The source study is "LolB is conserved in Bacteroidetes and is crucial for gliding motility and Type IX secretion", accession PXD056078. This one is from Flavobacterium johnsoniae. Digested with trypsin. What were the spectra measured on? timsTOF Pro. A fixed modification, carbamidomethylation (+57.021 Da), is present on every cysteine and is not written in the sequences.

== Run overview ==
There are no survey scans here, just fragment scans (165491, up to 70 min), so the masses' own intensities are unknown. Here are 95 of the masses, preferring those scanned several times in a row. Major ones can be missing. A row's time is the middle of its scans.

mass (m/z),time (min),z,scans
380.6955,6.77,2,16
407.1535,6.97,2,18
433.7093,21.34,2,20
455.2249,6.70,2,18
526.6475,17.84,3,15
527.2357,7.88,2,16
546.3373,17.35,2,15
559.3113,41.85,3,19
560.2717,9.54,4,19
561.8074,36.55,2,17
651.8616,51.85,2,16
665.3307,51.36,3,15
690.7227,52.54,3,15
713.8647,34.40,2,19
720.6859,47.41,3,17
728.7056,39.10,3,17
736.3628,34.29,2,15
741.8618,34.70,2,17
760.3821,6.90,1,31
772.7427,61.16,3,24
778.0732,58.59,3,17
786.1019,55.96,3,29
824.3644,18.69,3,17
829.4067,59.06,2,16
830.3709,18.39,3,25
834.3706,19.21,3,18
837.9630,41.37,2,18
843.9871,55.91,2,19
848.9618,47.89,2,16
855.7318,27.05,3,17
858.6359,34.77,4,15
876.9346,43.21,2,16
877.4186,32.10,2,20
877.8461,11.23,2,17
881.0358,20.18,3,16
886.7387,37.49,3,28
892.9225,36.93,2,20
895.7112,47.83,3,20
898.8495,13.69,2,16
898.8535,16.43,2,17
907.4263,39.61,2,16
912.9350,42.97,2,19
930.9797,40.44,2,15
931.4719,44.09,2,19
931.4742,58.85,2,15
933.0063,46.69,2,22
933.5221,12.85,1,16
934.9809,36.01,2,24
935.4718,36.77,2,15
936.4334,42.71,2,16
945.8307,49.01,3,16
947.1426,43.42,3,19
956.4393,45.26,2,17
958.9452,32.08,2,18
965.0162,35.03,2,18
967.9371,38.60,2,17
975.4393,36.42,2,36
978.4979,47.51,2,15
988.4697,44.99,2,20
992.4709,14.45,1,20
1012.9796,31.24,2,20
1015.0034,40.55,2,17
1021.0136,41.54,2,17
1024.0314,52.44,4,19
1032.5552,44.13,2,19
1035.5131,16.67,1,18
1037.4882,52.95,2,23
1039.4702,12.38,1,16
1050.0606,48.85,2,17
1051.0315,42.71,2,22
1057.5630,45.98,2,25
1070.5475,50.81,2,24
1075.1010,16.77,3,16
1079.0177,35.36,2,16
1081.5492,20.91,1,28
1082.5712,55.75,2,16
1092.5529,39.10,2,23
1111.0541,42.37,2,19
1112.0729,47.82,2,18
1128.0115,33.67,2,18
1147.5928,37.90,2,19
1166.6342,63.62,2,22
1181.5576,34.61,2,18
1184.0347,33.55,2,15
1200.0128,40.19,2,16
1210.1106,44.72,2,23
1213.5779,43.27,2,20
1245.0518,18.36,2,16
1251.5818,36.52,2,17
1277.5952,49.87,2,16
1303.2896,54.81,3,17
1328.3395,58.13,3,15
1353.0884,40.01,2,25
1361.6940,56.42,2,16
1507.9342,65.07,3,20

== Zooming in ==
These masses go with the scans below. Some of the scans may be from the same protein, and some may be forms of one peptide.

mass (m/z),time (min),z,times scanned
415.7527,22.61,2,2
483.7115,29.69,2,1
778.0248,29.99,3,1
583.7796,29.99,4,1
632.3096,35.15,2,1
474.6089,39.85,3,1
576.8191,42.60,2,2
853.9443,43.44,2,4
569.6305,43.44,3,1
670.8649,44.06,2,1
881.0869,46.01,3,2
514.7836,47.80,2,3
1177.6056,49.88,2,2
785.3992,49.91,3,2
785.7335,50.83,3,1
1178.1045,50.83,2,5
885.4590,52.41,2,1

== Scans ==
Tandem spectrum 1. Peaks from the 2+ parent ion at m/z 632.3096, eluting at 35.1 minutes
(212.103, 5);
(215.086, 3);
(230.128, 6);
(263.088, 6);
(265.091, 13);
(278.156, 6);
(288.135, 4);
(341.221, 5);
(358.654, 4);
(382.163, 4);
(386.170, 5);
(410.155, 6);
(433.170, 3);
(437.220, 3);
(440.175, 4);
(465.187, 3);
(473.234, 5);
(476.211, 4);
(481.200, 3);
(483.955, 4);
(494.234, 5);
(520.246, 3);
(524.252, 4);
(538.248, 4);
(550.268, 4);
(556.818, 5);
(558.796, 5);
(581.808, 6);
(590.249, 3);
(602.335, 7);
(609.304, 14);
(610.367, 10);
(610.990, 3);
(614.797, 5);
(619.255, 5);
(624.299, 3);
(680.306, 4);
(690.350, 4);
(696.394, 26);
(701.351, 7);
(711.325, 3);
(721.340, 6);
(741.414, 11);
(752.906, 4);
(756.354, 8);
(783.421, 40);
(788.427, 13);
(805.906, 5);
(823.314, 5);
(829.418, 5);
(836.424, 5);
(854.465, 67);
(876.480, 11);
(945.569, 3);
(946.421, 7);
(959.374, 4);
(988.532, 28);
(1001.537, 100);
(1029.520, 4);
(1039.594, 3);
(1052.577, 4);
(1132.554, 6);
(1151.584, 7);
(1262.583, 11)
Candidate peptides:
1. MMFASSTYVVK (very high)
Marked peaks: b2 (263.088); a3 (382.163); b3 (410.155); b4 (481.200); y6 (696.394); y7 (783.421); y8 (854.465); y9 (1001.537); y10 (1132.554)

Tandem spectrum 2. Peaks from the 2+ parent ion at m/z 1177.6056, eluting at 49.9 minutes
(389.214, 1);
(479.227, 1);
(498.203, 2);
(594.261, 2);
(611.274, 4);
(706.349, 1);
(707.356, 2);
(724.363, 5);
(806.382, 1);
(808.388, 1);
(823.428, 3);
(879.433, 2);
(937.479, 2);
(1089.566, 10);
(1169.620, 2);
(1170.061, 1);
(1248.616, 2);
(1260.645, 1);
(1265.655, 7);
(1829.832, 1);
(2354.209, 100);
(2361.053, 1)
Candidate peptides:
1. DPNGNIIVNSAGIPLATNGFDVR (high)
Marked peaks: y3 (389.214); b5 (498.203); b6-NH3 (594.261); b6 (611.274); b7-H2O (706.349); y6 (707.356); b7 (724.363); y7 (808.388); b8 (823.428); y8 (879.433); b9 (937.479); y10 (1089.566); b13-NH3 (1248.616); b13 (1265.655); precursor (2354.209)

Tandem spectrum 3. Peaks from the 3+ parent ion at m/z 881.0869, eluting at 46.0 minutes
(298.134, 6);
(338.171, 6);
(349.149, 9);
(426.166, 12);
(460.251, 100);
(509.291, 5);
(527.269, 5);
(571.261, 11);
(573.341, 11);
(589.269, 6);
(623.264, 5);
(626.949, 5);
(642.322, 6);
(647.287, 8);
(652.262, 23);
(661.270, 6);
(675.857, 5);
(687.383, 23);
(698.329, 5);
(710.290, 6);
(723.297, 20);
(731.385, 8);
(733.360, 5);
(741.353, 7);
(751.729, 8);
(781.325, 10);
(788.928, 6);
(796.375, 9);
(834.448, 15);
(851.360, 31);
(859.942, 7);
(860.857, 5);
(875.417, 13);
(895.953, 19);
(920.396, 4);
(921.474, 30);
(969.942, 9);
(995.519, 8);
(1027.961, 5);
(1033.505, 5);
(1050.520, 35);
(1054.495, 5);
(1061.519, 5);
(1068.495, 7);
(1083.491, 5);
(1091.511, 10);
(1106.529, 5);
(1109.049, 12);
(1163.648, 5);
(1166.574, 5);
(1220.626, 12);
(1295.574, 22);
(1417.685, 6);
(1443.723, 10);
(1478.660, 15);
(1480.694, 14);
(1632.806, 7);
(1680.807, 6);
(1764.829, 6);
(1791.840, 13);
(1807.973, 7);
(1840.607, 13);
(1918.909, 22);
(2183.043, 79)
Candidate peptides:
1. YFDPEAGAGTGNLQGIESFNIPSTR (very high)
Marked peaks: int SFN (349.149); b3 (426.166); y4 (460.251); y5 (573.341); b5 (652.262); y6 (687.383); b6 (723.297); y13²⁺ (731.385); y7 (834.448); b8 (851.360); precursor-NH3³⁺ (875.417); y17²⁺ (895.953); y8 (921.474); y20²⁺ (995.519); y9-NH3 (1033.505); y9 (1050.520); y11 (1220.626); b15 (1478.660); y15 (1632.806)

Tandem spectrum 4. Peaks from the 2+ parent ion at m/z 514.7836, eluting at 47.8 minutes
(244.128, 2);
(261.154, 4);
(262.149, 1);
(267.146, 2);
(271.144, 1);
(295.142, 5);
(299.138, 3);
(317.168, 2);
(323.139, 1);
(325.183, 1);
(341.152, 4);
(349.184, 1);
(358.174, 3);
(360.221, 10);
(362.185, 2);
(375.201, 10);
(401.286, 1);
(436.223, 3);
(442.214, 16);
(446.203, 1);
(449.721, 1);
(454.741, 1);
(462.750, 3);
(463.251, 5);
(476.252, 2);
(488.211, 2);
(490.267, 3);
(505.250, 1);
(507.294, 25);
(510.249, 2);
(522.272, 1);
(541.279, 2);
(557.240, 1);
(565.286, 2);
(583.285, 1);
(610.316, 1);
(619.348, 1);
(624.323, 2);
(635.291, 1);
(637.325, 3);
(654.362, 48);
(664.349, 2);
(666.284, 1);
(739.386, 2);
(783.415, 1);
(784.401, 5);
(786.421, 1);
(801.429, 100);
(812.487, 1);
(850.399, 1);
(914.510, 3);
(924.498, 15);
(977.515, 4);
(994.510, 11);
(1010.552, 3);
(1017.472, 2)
Candidate peptides:
1. NLFFFVNK (very high)
Marked peaks: y2-NH3 (244.128); y2 (261.154); int FF (295.142); b3-NH3 (358.174); y3 (360.221); b3 (375.201); int FFF (442.214); y4-NH3 (490.267); b4-NH3 (505.250); y4 (507.294); b4 (522.272); int FFFV (541.279); y5-NH3 (637.325); y5 (654.362); y6-NH3 (784.401); y6 (801.429); y7 (914.510)

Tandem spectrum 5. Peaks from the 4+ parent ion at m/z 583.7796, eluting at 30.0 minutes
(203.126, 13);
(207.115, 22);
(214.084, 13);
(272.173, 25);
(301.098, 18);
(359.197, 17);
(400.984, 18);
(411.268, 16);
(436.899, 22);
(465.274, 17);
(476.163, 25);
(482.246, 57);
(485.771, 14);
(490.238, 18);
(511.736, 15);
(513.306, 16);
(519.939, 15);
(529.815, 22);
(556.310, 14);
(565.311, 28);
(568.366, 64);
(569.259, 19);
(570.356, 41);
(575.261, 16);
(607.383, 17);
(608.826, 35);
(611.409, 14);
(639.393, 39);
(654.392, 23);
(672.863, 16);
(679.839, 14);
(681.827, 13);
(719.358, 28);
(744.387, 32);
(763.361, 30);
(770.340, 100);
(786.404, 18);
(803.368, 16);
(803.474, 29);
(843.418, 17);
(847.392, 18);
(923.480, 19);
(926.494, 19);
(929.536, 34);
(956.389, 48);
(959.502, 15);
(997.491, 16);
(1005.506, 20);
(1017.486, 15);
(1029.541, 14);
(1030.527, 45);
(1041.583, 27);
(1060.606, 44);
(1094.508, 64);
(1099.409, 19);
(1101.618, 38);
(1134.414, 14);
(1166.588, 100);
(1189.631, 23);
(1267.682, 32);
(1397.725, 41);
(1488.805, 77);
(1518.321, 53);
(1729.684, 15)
Candidate peptides:
1. KFDKPTIVEASCGECQFGMK (high)
Marked peaks: b6²⁺ (359.197); b8²⁺ (465.274); y4 (482.246); b10-H2O²⁺ (556.310); b10²⁺ (565.311); b11²⁺ (608.826); b12-H2O²⁺ (679.839); b8 (929.536); y8 (956.389)

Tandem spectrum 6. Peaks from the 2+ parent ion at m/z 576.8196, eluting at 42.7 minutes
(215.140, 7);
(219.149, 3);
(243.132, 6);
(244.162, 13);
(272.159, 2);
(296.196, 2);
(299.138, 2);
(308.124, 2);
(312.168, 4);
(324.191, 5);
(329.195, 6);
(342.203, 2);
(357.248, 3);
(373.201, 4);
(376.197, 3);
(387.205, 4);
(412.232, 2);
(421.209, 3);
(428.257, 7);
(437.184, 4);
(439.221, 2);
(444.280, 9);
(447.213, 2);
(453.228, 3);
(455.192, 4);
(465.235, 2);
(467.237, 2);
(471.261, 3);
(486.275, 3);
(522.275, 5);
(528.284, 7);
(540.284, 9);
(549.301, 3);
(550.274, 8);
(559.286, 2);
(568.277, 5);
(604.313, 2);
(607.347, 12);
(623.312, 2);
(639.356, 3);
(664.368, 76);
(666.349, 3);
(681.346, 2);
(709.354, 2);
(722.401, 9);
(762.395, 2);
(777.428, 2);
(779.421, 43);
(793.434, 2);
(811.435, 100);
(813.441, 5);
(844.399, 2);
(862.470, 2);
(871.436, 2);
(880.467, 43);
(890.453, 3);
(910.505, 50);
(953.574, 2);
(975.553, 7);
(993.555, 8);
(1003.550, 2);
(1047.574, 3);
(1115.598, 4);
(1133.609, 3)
Candidate peptides:
1. ELVFGYSLPK (very high)
Marked peaks: a2 (215.140); b2 (243.132); y2 (244.162); int GYS (308.124); b3-H2O (324.191); b3 (342.203); y3 (357.248); int GYSL (421.209); y4 (444.280); int FGYS (455.192); b4-H2O (471.261); b5-H2O (528.284); y5 (607.347); y6 (664.368); b6 (709.354); y7-H2O (793.434); y7 (811.435); y8 (910.505)
Apparently also in the isolation window: SALTGFFVGPR [z=2] - b3 (272.159); y3 (329.195); y6 (722.401); y7 (779.421); y8 (880.467); y9 (993.555)

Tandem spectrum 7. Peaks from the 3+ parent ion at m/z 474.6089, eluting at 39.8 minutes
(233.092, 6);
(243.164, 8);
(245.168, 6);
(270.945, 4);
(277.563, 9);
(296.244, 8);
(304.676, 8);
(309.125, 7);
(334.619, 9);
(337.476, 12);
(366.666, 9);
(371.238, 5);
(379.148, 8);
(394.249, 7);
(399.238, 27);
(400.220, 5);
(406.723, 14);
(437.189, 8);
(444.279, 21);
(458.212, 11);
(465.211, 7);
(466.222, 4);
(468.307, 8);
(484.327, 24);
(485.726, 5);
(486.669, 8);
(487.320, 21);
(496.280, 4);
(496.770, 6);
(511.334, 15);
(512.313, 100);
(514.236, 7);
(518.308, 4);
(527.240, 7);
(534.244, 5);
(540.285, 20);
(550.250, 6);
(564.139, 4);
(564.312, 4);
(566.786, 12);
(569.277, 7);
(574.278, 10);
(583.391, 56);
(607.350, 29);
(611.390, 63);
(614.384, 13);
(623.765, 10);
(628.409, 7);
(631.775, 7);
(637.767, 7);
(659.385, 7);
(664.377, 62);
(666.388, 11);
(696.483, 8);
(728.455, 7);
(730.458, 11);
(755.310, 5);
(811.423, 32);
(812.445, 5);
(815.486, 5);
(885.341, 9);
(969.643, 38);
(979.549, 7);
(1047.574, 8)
Relative to scan 6, this peptide measures about 269.18 Da heavier. Recurring here: that scan's y4, y5, y6 and y7. Moved by the same mass: that scan's b2 to 512.313 (b4 here), b3 to 611.390 (b5 here).
Candidate peptides:
1. LRELVFGYSLPK (very high)
Marked peaks: a3 (371.238); b3 (399.238); y4 (444.279); a4 (484.327); b4 (512.313); y5 (607.350); b5 (611.390); y6 (664.377); y7 (811.423); b7 (815.486); b9-H2O (1047.574)

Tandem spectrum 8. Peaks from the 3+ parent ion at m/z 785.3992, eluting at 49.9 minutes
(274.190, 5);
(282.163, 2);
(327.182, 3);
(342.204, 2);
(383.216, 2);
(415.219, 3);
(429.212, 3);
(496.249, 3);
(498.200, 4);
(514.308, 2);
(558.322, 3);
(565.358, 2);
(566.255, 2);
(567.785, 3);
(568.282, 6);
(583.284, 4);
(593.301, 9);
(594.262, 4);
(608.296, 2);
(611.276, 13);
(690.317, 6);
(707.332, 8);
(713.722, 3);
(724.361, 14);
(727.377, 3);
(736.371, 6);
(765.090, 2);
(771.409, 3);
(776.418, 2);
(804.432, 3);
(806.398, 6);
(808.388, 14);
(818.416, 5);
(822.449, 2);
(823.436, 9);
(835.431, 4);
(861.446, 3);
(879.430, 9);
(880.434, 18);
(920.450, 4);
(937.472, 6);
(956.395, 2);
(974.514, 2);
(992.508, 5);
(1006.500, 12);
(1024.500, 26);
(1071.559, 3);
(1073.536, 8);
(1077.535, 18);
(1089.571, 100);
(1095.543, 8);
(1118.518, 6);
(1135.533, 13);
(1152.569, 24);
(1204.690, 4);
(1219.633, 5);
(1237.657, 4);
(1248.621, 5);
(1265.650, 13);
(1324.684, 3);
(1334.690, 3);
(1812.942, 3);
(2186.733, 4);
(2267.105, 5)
Same neutral mass as scan 2, at another charge and at about the same time. Shared peaks include that scan's b6, b7, b8, b9, b13, y7, y8 and y10.
Candidate peptides:
1. DPNGNIIVNSAGIPLATNGFDVR (high)
Marked peaks: y2 (274.190); int PNGNI (496.249); b5 (498.200); a6 (583.284); y5 (593.301); b6-NH3 (594.262); b6 (611.276); y6-NH3 (690.317); b7-NH3 (707.332); b7 (724.361); b8-NH3 (806.398); y7 (808.388); b8 (823.436); y8 (879.430); b9-NH3 (920.450); b9 (937.472); y9-H2O (974.514); y9 (992.508); b10-H2O (1006.500); b10 (1024.500); y21²⁺ (1071.559); b11-H2O (1077.535); y10 (1089.571); b11 (1095.543); b12-NH3 (1135.533); b12 (1152.569); a13 (1237.657); b13-NH3 (1248.621); b13 (1265.650)

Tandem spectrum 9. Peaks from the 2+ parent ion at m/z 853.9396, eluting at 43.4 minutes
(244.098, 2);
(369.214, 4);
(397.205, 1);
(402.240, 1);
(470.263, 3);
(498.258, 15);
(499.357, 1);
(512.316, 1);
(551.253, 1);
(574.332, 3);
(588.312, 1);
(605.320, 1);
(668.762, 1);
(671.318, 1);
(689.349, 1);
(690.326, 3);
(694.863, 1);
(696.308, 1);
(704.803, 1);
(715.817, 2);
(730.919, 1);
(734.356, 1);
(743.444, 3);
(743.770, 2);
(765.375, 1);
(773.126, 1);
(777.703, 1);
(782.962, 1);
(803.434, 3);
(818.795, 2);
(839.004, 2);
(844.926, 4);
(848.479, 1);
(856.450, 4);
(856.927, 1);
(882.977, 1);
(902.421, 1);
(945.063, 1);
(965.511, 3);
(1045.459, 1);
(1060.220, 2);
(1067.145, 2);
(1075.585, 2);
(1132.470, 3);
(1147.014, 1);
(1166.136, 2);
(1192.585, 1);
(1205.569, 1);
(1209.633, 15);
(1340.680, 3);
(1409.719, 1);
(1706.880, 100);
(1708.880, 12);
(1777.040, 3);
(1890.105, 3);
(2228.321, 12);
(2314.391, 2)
Candidate peptides:
1. TPVAEPFIYDATNIR (very high)
Marked peaks: b4 (369.214); a5 (470.263); b5 (498.258); y5 (574.332); y10²⁺ (605.320); y8 (965.511); y10 (1209.633); y12 (1409.719); precursor (1706.880)

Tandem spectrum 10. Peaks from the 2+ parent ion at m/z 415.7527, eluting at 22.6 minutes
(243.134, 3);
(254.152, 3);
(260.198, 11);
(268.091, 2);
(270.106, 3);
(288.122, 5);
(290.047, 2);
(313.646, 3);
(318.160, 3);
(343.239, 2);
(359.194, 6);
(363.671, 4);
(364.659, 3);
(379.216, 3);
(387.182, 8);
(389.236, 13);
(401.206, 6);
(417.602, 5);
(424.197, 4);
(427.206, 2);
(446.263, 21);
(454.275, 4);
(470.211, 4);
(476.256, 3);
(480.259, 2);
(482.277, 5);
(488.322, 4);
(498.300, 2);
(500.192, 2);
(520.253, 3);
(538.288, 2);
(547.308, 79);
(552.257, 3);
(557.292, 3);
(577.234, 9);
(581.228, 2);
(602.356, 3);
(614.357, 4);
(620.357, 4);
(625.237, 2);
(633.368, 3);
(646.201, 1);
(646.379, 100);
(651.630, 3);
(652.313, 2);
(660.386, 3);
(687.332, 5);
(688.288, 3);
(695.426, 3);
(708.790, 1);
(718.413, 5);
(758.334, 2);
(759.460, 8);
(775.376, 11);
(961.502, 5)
Candidate peptides:
1. ALVTGEIK (very high)
Marked peaks: int EI (243.134); y2 (260.198); int TGE (288.122); y3 (389.236); int TGEI (401.206); y4 (446.263); y5 (547.308); y6 (646.379); y7 (759.460)

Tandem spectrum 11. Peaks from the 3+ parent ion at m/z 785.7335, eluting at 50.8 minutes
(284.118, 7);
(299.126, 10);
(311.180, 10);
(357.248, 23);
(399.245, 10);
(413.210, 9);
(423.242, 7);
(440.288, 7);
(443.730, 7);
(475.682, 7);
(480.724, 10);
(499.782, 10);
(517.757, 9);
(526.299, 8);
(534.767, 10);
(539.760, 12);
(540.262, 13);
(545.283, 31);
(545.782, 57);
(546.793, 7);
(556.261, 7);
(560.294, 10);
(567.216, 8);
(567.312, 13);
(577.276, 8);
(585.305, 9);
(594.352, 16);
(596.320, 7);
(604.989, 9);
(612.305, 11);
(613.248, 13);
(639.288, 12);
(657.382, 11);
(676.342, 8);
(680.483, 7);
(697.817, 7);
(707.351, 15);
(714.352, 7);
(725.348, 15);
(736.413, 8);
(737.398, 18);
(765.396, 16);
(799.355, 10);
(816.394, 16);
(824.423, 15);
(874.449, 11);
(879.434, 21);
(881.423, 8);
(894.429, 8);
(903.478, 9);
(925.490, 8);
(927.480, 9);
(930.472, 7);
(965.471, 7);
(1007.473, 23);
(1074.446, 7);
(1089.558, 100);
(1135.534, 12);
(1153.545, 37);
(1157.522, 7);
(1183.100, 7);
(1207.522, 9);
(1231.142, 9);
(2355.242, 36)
Against scan 2, this peptide measures about 0.98 Da heavier. Recurring here: that scan's y6, y8 and y10. Shifted by that mass: scan 2's b7 to 725.348, b8 to 824.423.
Candidate peptides:
1. DPN[Deamidated]GNIIVNSAGIPLATNGFDVR (moderate)
2. DPNGN[Deamidated]IIVNSAGIPLATNGFDVR (very low)
Marked peaks, taking the likeliest candidate: int NIIV (440.288); y10²⁺ (545.283); y6 (707.351); b7 (725.348); b8 (824.423); y8 (879.434); b10-H2O (1007.473); y10 (1089.558); b12-H2O (1135.534); b12 (1153.545)

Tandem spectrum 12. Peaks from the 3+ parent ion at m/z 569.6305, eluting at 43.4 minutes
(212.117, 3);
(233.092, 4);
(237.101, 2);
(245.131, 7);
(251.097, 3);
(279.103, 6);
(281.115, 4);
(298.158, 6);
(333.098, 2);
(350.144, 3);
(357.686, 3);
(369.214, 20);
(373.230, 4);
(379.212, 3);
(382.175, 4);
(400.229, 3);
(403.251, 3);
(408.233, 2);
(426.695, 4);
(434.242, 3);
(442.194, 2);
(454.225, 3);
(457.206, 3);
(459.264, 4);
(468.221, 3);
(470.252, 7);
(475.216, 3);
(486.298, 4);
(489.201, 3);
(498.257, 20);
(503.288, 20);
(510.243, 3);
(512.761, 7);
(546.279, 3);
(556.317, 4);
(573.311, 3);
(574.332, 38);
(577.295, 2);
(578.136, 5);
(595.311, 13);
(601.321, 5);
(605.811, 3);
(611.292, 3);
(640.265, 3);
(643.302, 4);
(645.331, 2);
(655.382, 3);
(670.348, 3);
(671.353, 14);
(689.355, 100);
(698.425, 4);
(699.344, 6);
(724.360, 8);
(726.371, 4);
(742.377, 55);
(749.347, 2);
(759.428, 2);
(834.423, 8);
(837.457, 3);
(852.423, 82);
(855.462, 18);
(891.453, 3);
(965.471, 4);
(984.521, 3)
Same neutral mass as scan 9, in a different charge state and at about the same time. The peaks in common include scan 9's b4, b5 and y5.
Candidate peptides:
1. TPVAEPFIYDATNIR (very high)
Marked peaks: int PF (245.131); b4 (369.214); b5 (498.257); y5-H2O (556.317); y5 (574.332); b6-H2O (577.295); b6 (595.311); y6-H2O (671.353); y6 (689.355); b7 (742.377); b8-H2O (837.457); y7 (852.423); b8 (855.462)

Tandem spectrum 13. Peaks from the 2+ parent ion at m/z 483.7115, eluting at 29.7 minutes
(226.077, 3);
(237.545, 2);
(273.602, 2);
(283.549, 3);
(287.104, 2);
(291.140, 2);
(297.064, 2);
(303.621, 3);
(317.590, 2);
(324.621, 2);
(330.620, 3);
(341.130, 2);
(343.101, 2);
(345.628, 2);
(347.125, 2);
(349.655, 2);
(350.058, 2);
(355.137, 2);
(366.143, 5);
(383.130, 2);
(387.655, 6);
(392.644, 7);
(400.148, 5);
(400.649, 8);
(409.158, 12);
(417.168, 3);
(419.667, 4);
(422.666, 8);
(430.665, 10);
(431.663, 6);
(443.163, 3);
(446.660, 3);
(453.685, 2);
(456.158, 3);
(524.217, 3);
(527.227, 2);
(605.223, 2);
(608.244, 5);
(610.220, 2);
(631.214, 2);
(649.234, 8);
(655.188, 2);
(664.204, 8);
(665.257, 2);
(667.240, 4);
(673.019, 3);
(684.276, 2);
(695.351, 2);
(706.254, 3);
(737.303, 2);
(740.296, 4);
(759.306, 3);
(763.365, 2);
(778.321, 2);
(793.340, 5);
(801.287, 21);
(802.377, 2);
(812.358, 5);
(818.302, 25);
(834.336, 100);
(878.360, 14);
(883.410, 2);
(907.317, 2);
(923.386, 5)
Candidate peptides: no reliable match

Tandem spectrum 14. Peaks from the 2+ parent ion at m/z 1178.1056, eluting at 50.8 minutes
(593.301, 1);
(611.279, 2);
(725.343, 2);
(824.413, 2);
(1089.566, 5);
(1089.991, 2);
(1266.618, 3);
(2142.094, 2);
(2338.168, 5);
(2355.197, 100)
Candidate peptides:
1. DPN[Deamidated]GNIIVNSAGIPLATNGFDVR (low)
2. DPNGN[Deamidated]IIVNSAGIPLATNGFDVR (very low)
Marked peaks, taking the likeliest candidate: y5 (593.301); b7 (725.343); b8 (824.413); y10 (1089.566); b13 (1266.618); precursor (2355.197)

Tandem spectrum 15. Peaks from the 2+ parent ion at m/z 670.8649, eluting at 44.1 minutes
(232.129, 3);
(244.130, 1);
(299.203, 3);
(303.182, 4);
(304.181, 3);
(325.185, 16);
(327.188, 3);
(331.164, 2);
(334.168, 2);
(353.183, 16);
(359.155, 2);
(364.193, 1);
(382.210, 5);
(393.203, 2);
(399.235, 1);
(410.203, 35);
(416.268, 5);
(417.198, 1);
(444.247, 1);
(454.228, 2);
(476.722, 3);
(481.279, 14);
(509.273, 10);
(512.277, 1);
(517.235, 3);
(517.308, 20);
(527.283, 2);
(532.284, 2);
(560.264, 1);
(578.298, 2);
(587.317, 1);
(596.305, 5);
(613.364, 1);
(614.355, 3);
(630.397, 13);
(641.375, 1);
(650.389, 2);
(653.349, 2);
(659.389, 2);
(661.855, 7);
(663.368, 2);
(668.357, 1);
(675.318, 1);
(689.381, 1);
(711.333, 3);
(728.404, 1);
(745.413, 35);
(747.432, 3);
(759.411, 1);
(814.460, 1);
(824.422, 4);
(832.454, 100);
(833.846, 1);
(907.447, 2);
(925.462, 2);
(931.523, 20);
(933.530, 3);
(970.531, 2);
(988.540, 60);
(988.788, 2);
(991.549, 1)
Candidate peptides:
1. [Gln->pyro-Glu]-QAGLGVSDITLAGR (very high)
Marked peaks: int GVS (244.130); y3 (303.182); a4 (325.185); b4 (353.183); int GVSD (359.155); a5 (382.210); y4-NH3 (399.235); b5 (410.203); y4 (416.268); int SDIT (417.198); a6 (481.279); b6 (509.273); y5 (517.308); b7-H2O (578.298); b7 (596.305); y6-NH3 (613.364); y6 (630.397); precursor-H2O²⁺ (661.855); b8 (711.333); y7-NH3 (728.404); y7 (745.413); b9 (824.422); y8 (832.454); b10-H2O (907.447); b10 (925.462); y9 (931.523); y10-H2O (970.531); y10 (988.540)

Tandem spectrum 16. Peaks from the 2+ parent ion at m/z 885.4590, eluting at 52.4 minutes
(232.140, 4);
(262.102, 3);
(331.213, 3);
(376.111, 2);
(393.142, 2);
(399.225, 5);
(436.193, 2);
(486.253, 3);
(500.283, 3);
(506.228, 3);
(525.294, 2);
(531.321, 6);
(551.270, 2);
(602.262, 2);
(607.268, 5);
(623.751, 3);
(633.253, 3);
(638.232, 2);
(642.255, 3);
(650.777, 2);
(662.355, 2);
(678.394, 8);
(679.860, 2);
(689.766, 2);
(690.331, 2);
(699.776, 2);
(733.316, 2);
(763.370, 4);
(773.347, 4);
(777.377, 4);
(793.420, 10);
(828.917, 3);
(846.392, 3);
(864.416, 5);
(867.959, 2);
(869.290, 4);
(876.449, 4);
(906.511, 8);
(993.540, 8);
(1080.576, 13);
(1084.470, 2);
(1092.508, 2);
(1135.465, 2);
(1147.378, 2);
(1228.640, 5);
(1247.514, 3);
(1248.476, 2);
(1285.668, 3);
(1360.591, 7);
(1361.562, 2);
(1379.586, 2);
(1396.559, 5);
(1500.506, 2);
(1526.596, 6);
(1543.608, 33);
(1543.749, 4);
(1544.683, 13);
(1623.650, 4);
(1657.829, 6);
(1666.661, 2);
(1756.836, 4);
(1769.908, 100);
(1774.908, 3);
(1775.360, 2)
Candidate peptides:
1. LLGDSGFSSIDFSLVGR (very high)
Marked peaks: y2 (232.140); y3 (331.213); b4 (399.225); b5 (486.253); y5 (531.321); y6 (678.394); y15-H2O²⁺ (763.370); b8 (777.377); y7 (793.420); y16²⁺ (828.917); b9-H2O (846.392); b9 (864.416); precursor-H2O²⁺ (876.449); y8 (906.511); y9 (993.540); y10 (1080.576); b11 (1092.508); y15 (1543.749); precursor (1769.908)

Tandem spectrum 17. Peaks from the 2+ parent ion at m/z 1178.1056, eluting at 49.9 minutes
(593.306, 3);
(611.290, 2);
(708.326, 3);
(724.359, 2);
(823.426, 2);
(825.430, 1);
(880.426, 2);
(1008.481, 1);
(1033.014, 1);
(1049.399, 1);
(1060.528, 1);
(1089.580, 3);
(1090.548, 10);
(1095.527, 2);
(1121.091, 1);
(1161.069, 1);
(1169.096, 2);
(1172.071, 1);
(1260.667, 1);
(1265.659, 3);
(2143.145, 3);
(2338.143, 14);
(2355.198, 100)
Compared with scan 2, this peptide measures about 1.00 Da heavier. The peaks in common include that scan's b7, b8 and b13. Shifted by that mass: that scan's y8 to 880.426, y10 to 1090.548.
Candidate peptides:
1. DPNGNIIVNSAGIPLATN[Deamidated]GFDVR (high)
Marked peaks: y5 (593.306); b6 (611.290); y6 (708.326); b7 (724.359); b8 (823.426); y8 (880.426); y10 (1090.548); b11 (1095.527); precursor-H2O²⁺ (1169.096); y12 (1260.667); b13 (1265.659); y21 (2143.145); precursor (2355.198)

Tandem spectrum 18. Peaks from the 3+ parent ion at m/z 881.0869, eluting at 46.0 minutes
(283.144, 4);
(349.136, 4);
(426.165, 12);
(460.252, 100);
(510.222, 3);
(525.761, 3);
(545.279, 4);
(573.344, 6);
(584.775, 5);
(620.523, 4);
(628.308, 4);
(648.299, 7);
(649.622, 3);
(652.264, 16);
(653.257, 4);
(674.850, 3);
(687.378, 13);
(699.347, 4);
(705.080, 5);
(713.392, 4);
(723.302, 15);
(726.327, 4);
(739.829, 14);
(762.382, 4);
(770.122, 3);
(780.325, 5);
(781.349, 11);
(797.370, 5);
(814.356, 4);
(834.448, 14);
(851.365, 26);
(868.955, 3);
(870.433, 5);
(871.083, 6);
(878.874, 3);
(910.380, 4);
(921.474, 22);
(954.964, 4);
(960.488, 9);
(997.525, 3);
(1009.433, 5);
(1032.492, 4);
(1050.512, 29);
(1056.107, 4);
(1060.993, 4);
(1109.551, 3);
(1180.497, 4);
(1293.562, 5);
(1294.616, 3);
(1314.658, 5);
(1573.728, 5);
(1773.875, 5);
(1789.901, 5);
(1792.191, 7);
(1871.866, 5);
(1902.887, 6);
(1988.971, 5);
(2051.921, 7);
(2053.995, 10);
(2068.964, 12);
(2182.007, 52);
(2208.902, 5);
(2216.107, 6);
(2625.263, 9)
Same precursor as scan 3 and at about the same time. The peaks in common include that scan's b6, b8, y4, y5, y6, y7, y8 and y9.
Candidate peptides:
1. YFDPEAGAGTGNLQGIESFNIPSTR (very high)
Marked peaks: a2 (283.144); b3 (426.165); y4 (460.252); y9²⁺ (525.761); y5 (573.344); b5 (652.264); y12²⁺ (674.850); y6 (687.378); b6 (723.302); b7 (780.325); y7 (834.448); b8 (851.365); y8 (921.474); b10 (1009.433); y9-H2O (1032.492); y9 (1050.512); b12 (1180.497); b13 (1293.562); b16-H2O (1573.728); y17-NH3 (1773.875); b20-NH3 (2051.921); b20 (2068.964); b21 (2182.007); y22 (2216.107)

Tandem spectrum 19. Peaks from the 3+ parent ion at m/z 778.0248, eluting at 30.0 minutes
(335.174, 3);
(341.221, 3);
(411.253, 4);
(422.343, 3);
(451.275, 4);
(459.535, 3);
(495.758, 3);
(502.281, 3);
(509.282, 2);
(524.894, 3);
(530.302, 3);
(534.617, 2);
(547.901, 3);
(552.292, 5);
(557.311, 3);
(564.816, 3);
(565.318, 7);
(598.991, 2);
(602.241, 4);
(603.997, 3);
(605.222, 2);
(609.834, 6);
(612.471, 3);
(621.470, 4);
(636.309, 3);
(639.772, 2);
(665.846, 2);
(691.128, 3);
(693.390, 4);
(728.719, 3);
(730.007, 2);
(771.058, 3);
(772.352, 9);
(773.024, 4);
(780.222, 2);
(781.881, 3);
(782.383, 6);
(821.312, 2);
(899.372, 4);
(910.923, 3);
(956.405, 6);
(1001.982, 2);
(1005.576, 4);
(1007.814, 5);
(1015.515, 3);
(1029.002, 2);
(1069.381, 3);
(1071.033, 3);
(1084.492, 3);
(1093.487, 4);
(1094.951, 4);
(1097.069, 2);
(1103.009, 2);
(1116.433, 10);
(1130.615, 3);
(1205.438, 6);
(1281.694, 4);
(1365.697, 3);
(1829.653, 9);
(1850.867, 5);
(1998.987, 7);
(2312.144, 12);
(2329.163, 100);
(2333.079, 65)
Candidate peptides:
1. KFDKPTIVEASCGECQFGMK (high)
Marked peaks: y3 (335.174); b10²⁺ (565.318); y10²⁺ (602.241); precursor-NH3³⁺ (772.352); b14²⁺ (781.881); y7 (899.372); y8 (956.405); b19-H2O²⁺ (1084.492); b19²⁺ (1093.487); y9 (1116.433); b16 (1850.867)

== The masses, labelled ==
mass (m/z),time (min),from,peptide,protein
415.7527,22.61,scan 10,ALVTGEIK,Glutaminyl-tRNA synthetase (A5FJ48)
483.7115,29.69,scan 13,unlabelled,-
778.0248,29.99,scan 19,KFDKPTIVEASCGECQFGMK,Glutaminyl-tRNA synthetase (A5FJ48)
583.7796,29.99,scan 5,KFDKPTIVEASCGECQFGMK,Glutaminyl-tRNA synthetase (A5FJ48)
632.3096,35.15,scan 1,MMFASSTYVVK,Lipoprotein (A0A1M5UA25)
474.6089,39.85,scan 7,LRELVFGYSLPK,SusC-like TonB-dependent receptor (A5FI95)
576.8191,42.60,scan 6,ELVFGYSLPK,SusC-like TonB-dependent receptor (A5FI95)
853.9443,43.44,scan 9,TPVAEPFIYDATNIR,SusC-like TonB-dependent receptor (A5FI95)
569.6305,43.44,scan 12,TPVAEPFIYDATNIR,SusC-like TonB-dependent receptor (A5FI95)
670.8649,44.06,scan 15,[Gln->pyro-Glu]-QAGLGVSDITLAGR,SusC-like TonB-dependent receptor (A5FI95)
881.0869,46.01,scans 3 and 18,YFDPEAGAGTGNLQGIESFNIPSTR,SusC-like TonB-dependent receptor (A5FI95)
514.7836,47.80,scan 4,NLFFFVNK,SusC-like TonB-dependent receptor (A5FI95)
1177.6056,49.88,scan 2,DPNGNIIVNSAGIPLATNGFDVR,SusC-like TonB-dependent receptor (A5FI95)
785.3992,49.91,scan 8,DPNGNIIVNSAGIPLATNGFDVR,SusC-like TonB-dependent receptor (A5FI95)
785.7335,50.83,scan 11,DPN[Deamidated]GNIIVNSAGIPLATNGFDVR (site uncertain),SusC-like TonB-dependent receptor (A5FI95)
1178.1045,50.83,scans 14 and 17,DPNGNIIVNSAGIPLATN[Deamidated]GFDVR,SusC-like TonB-dependent receptor (A5FI95)
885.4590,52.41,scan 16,LLGDSGFSSIDFSLVGR,SusC-like TonB-dependent receptor (A5FI95)

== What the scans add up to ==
- Scans 2, 3, 4, 6, 7, 8, 9, 11, 12, 15, 16, 17 and 18: 8 peptides of SusC-like TonB-dependent receptor (Fjoh_2043, A5FI95). These scans cover residues 824-846, 889-902, 939-965, 967-991 and 994-1018 of its 1028 residues. Scan 14 may belong here too.
- Scans 5, 10 and 19: 2 peptides of Glutaminyl-tRNA synthetase (Fjoh_1741, A5FJ48). These scans cover residues 23-42 and 83-90 of its 106 residues.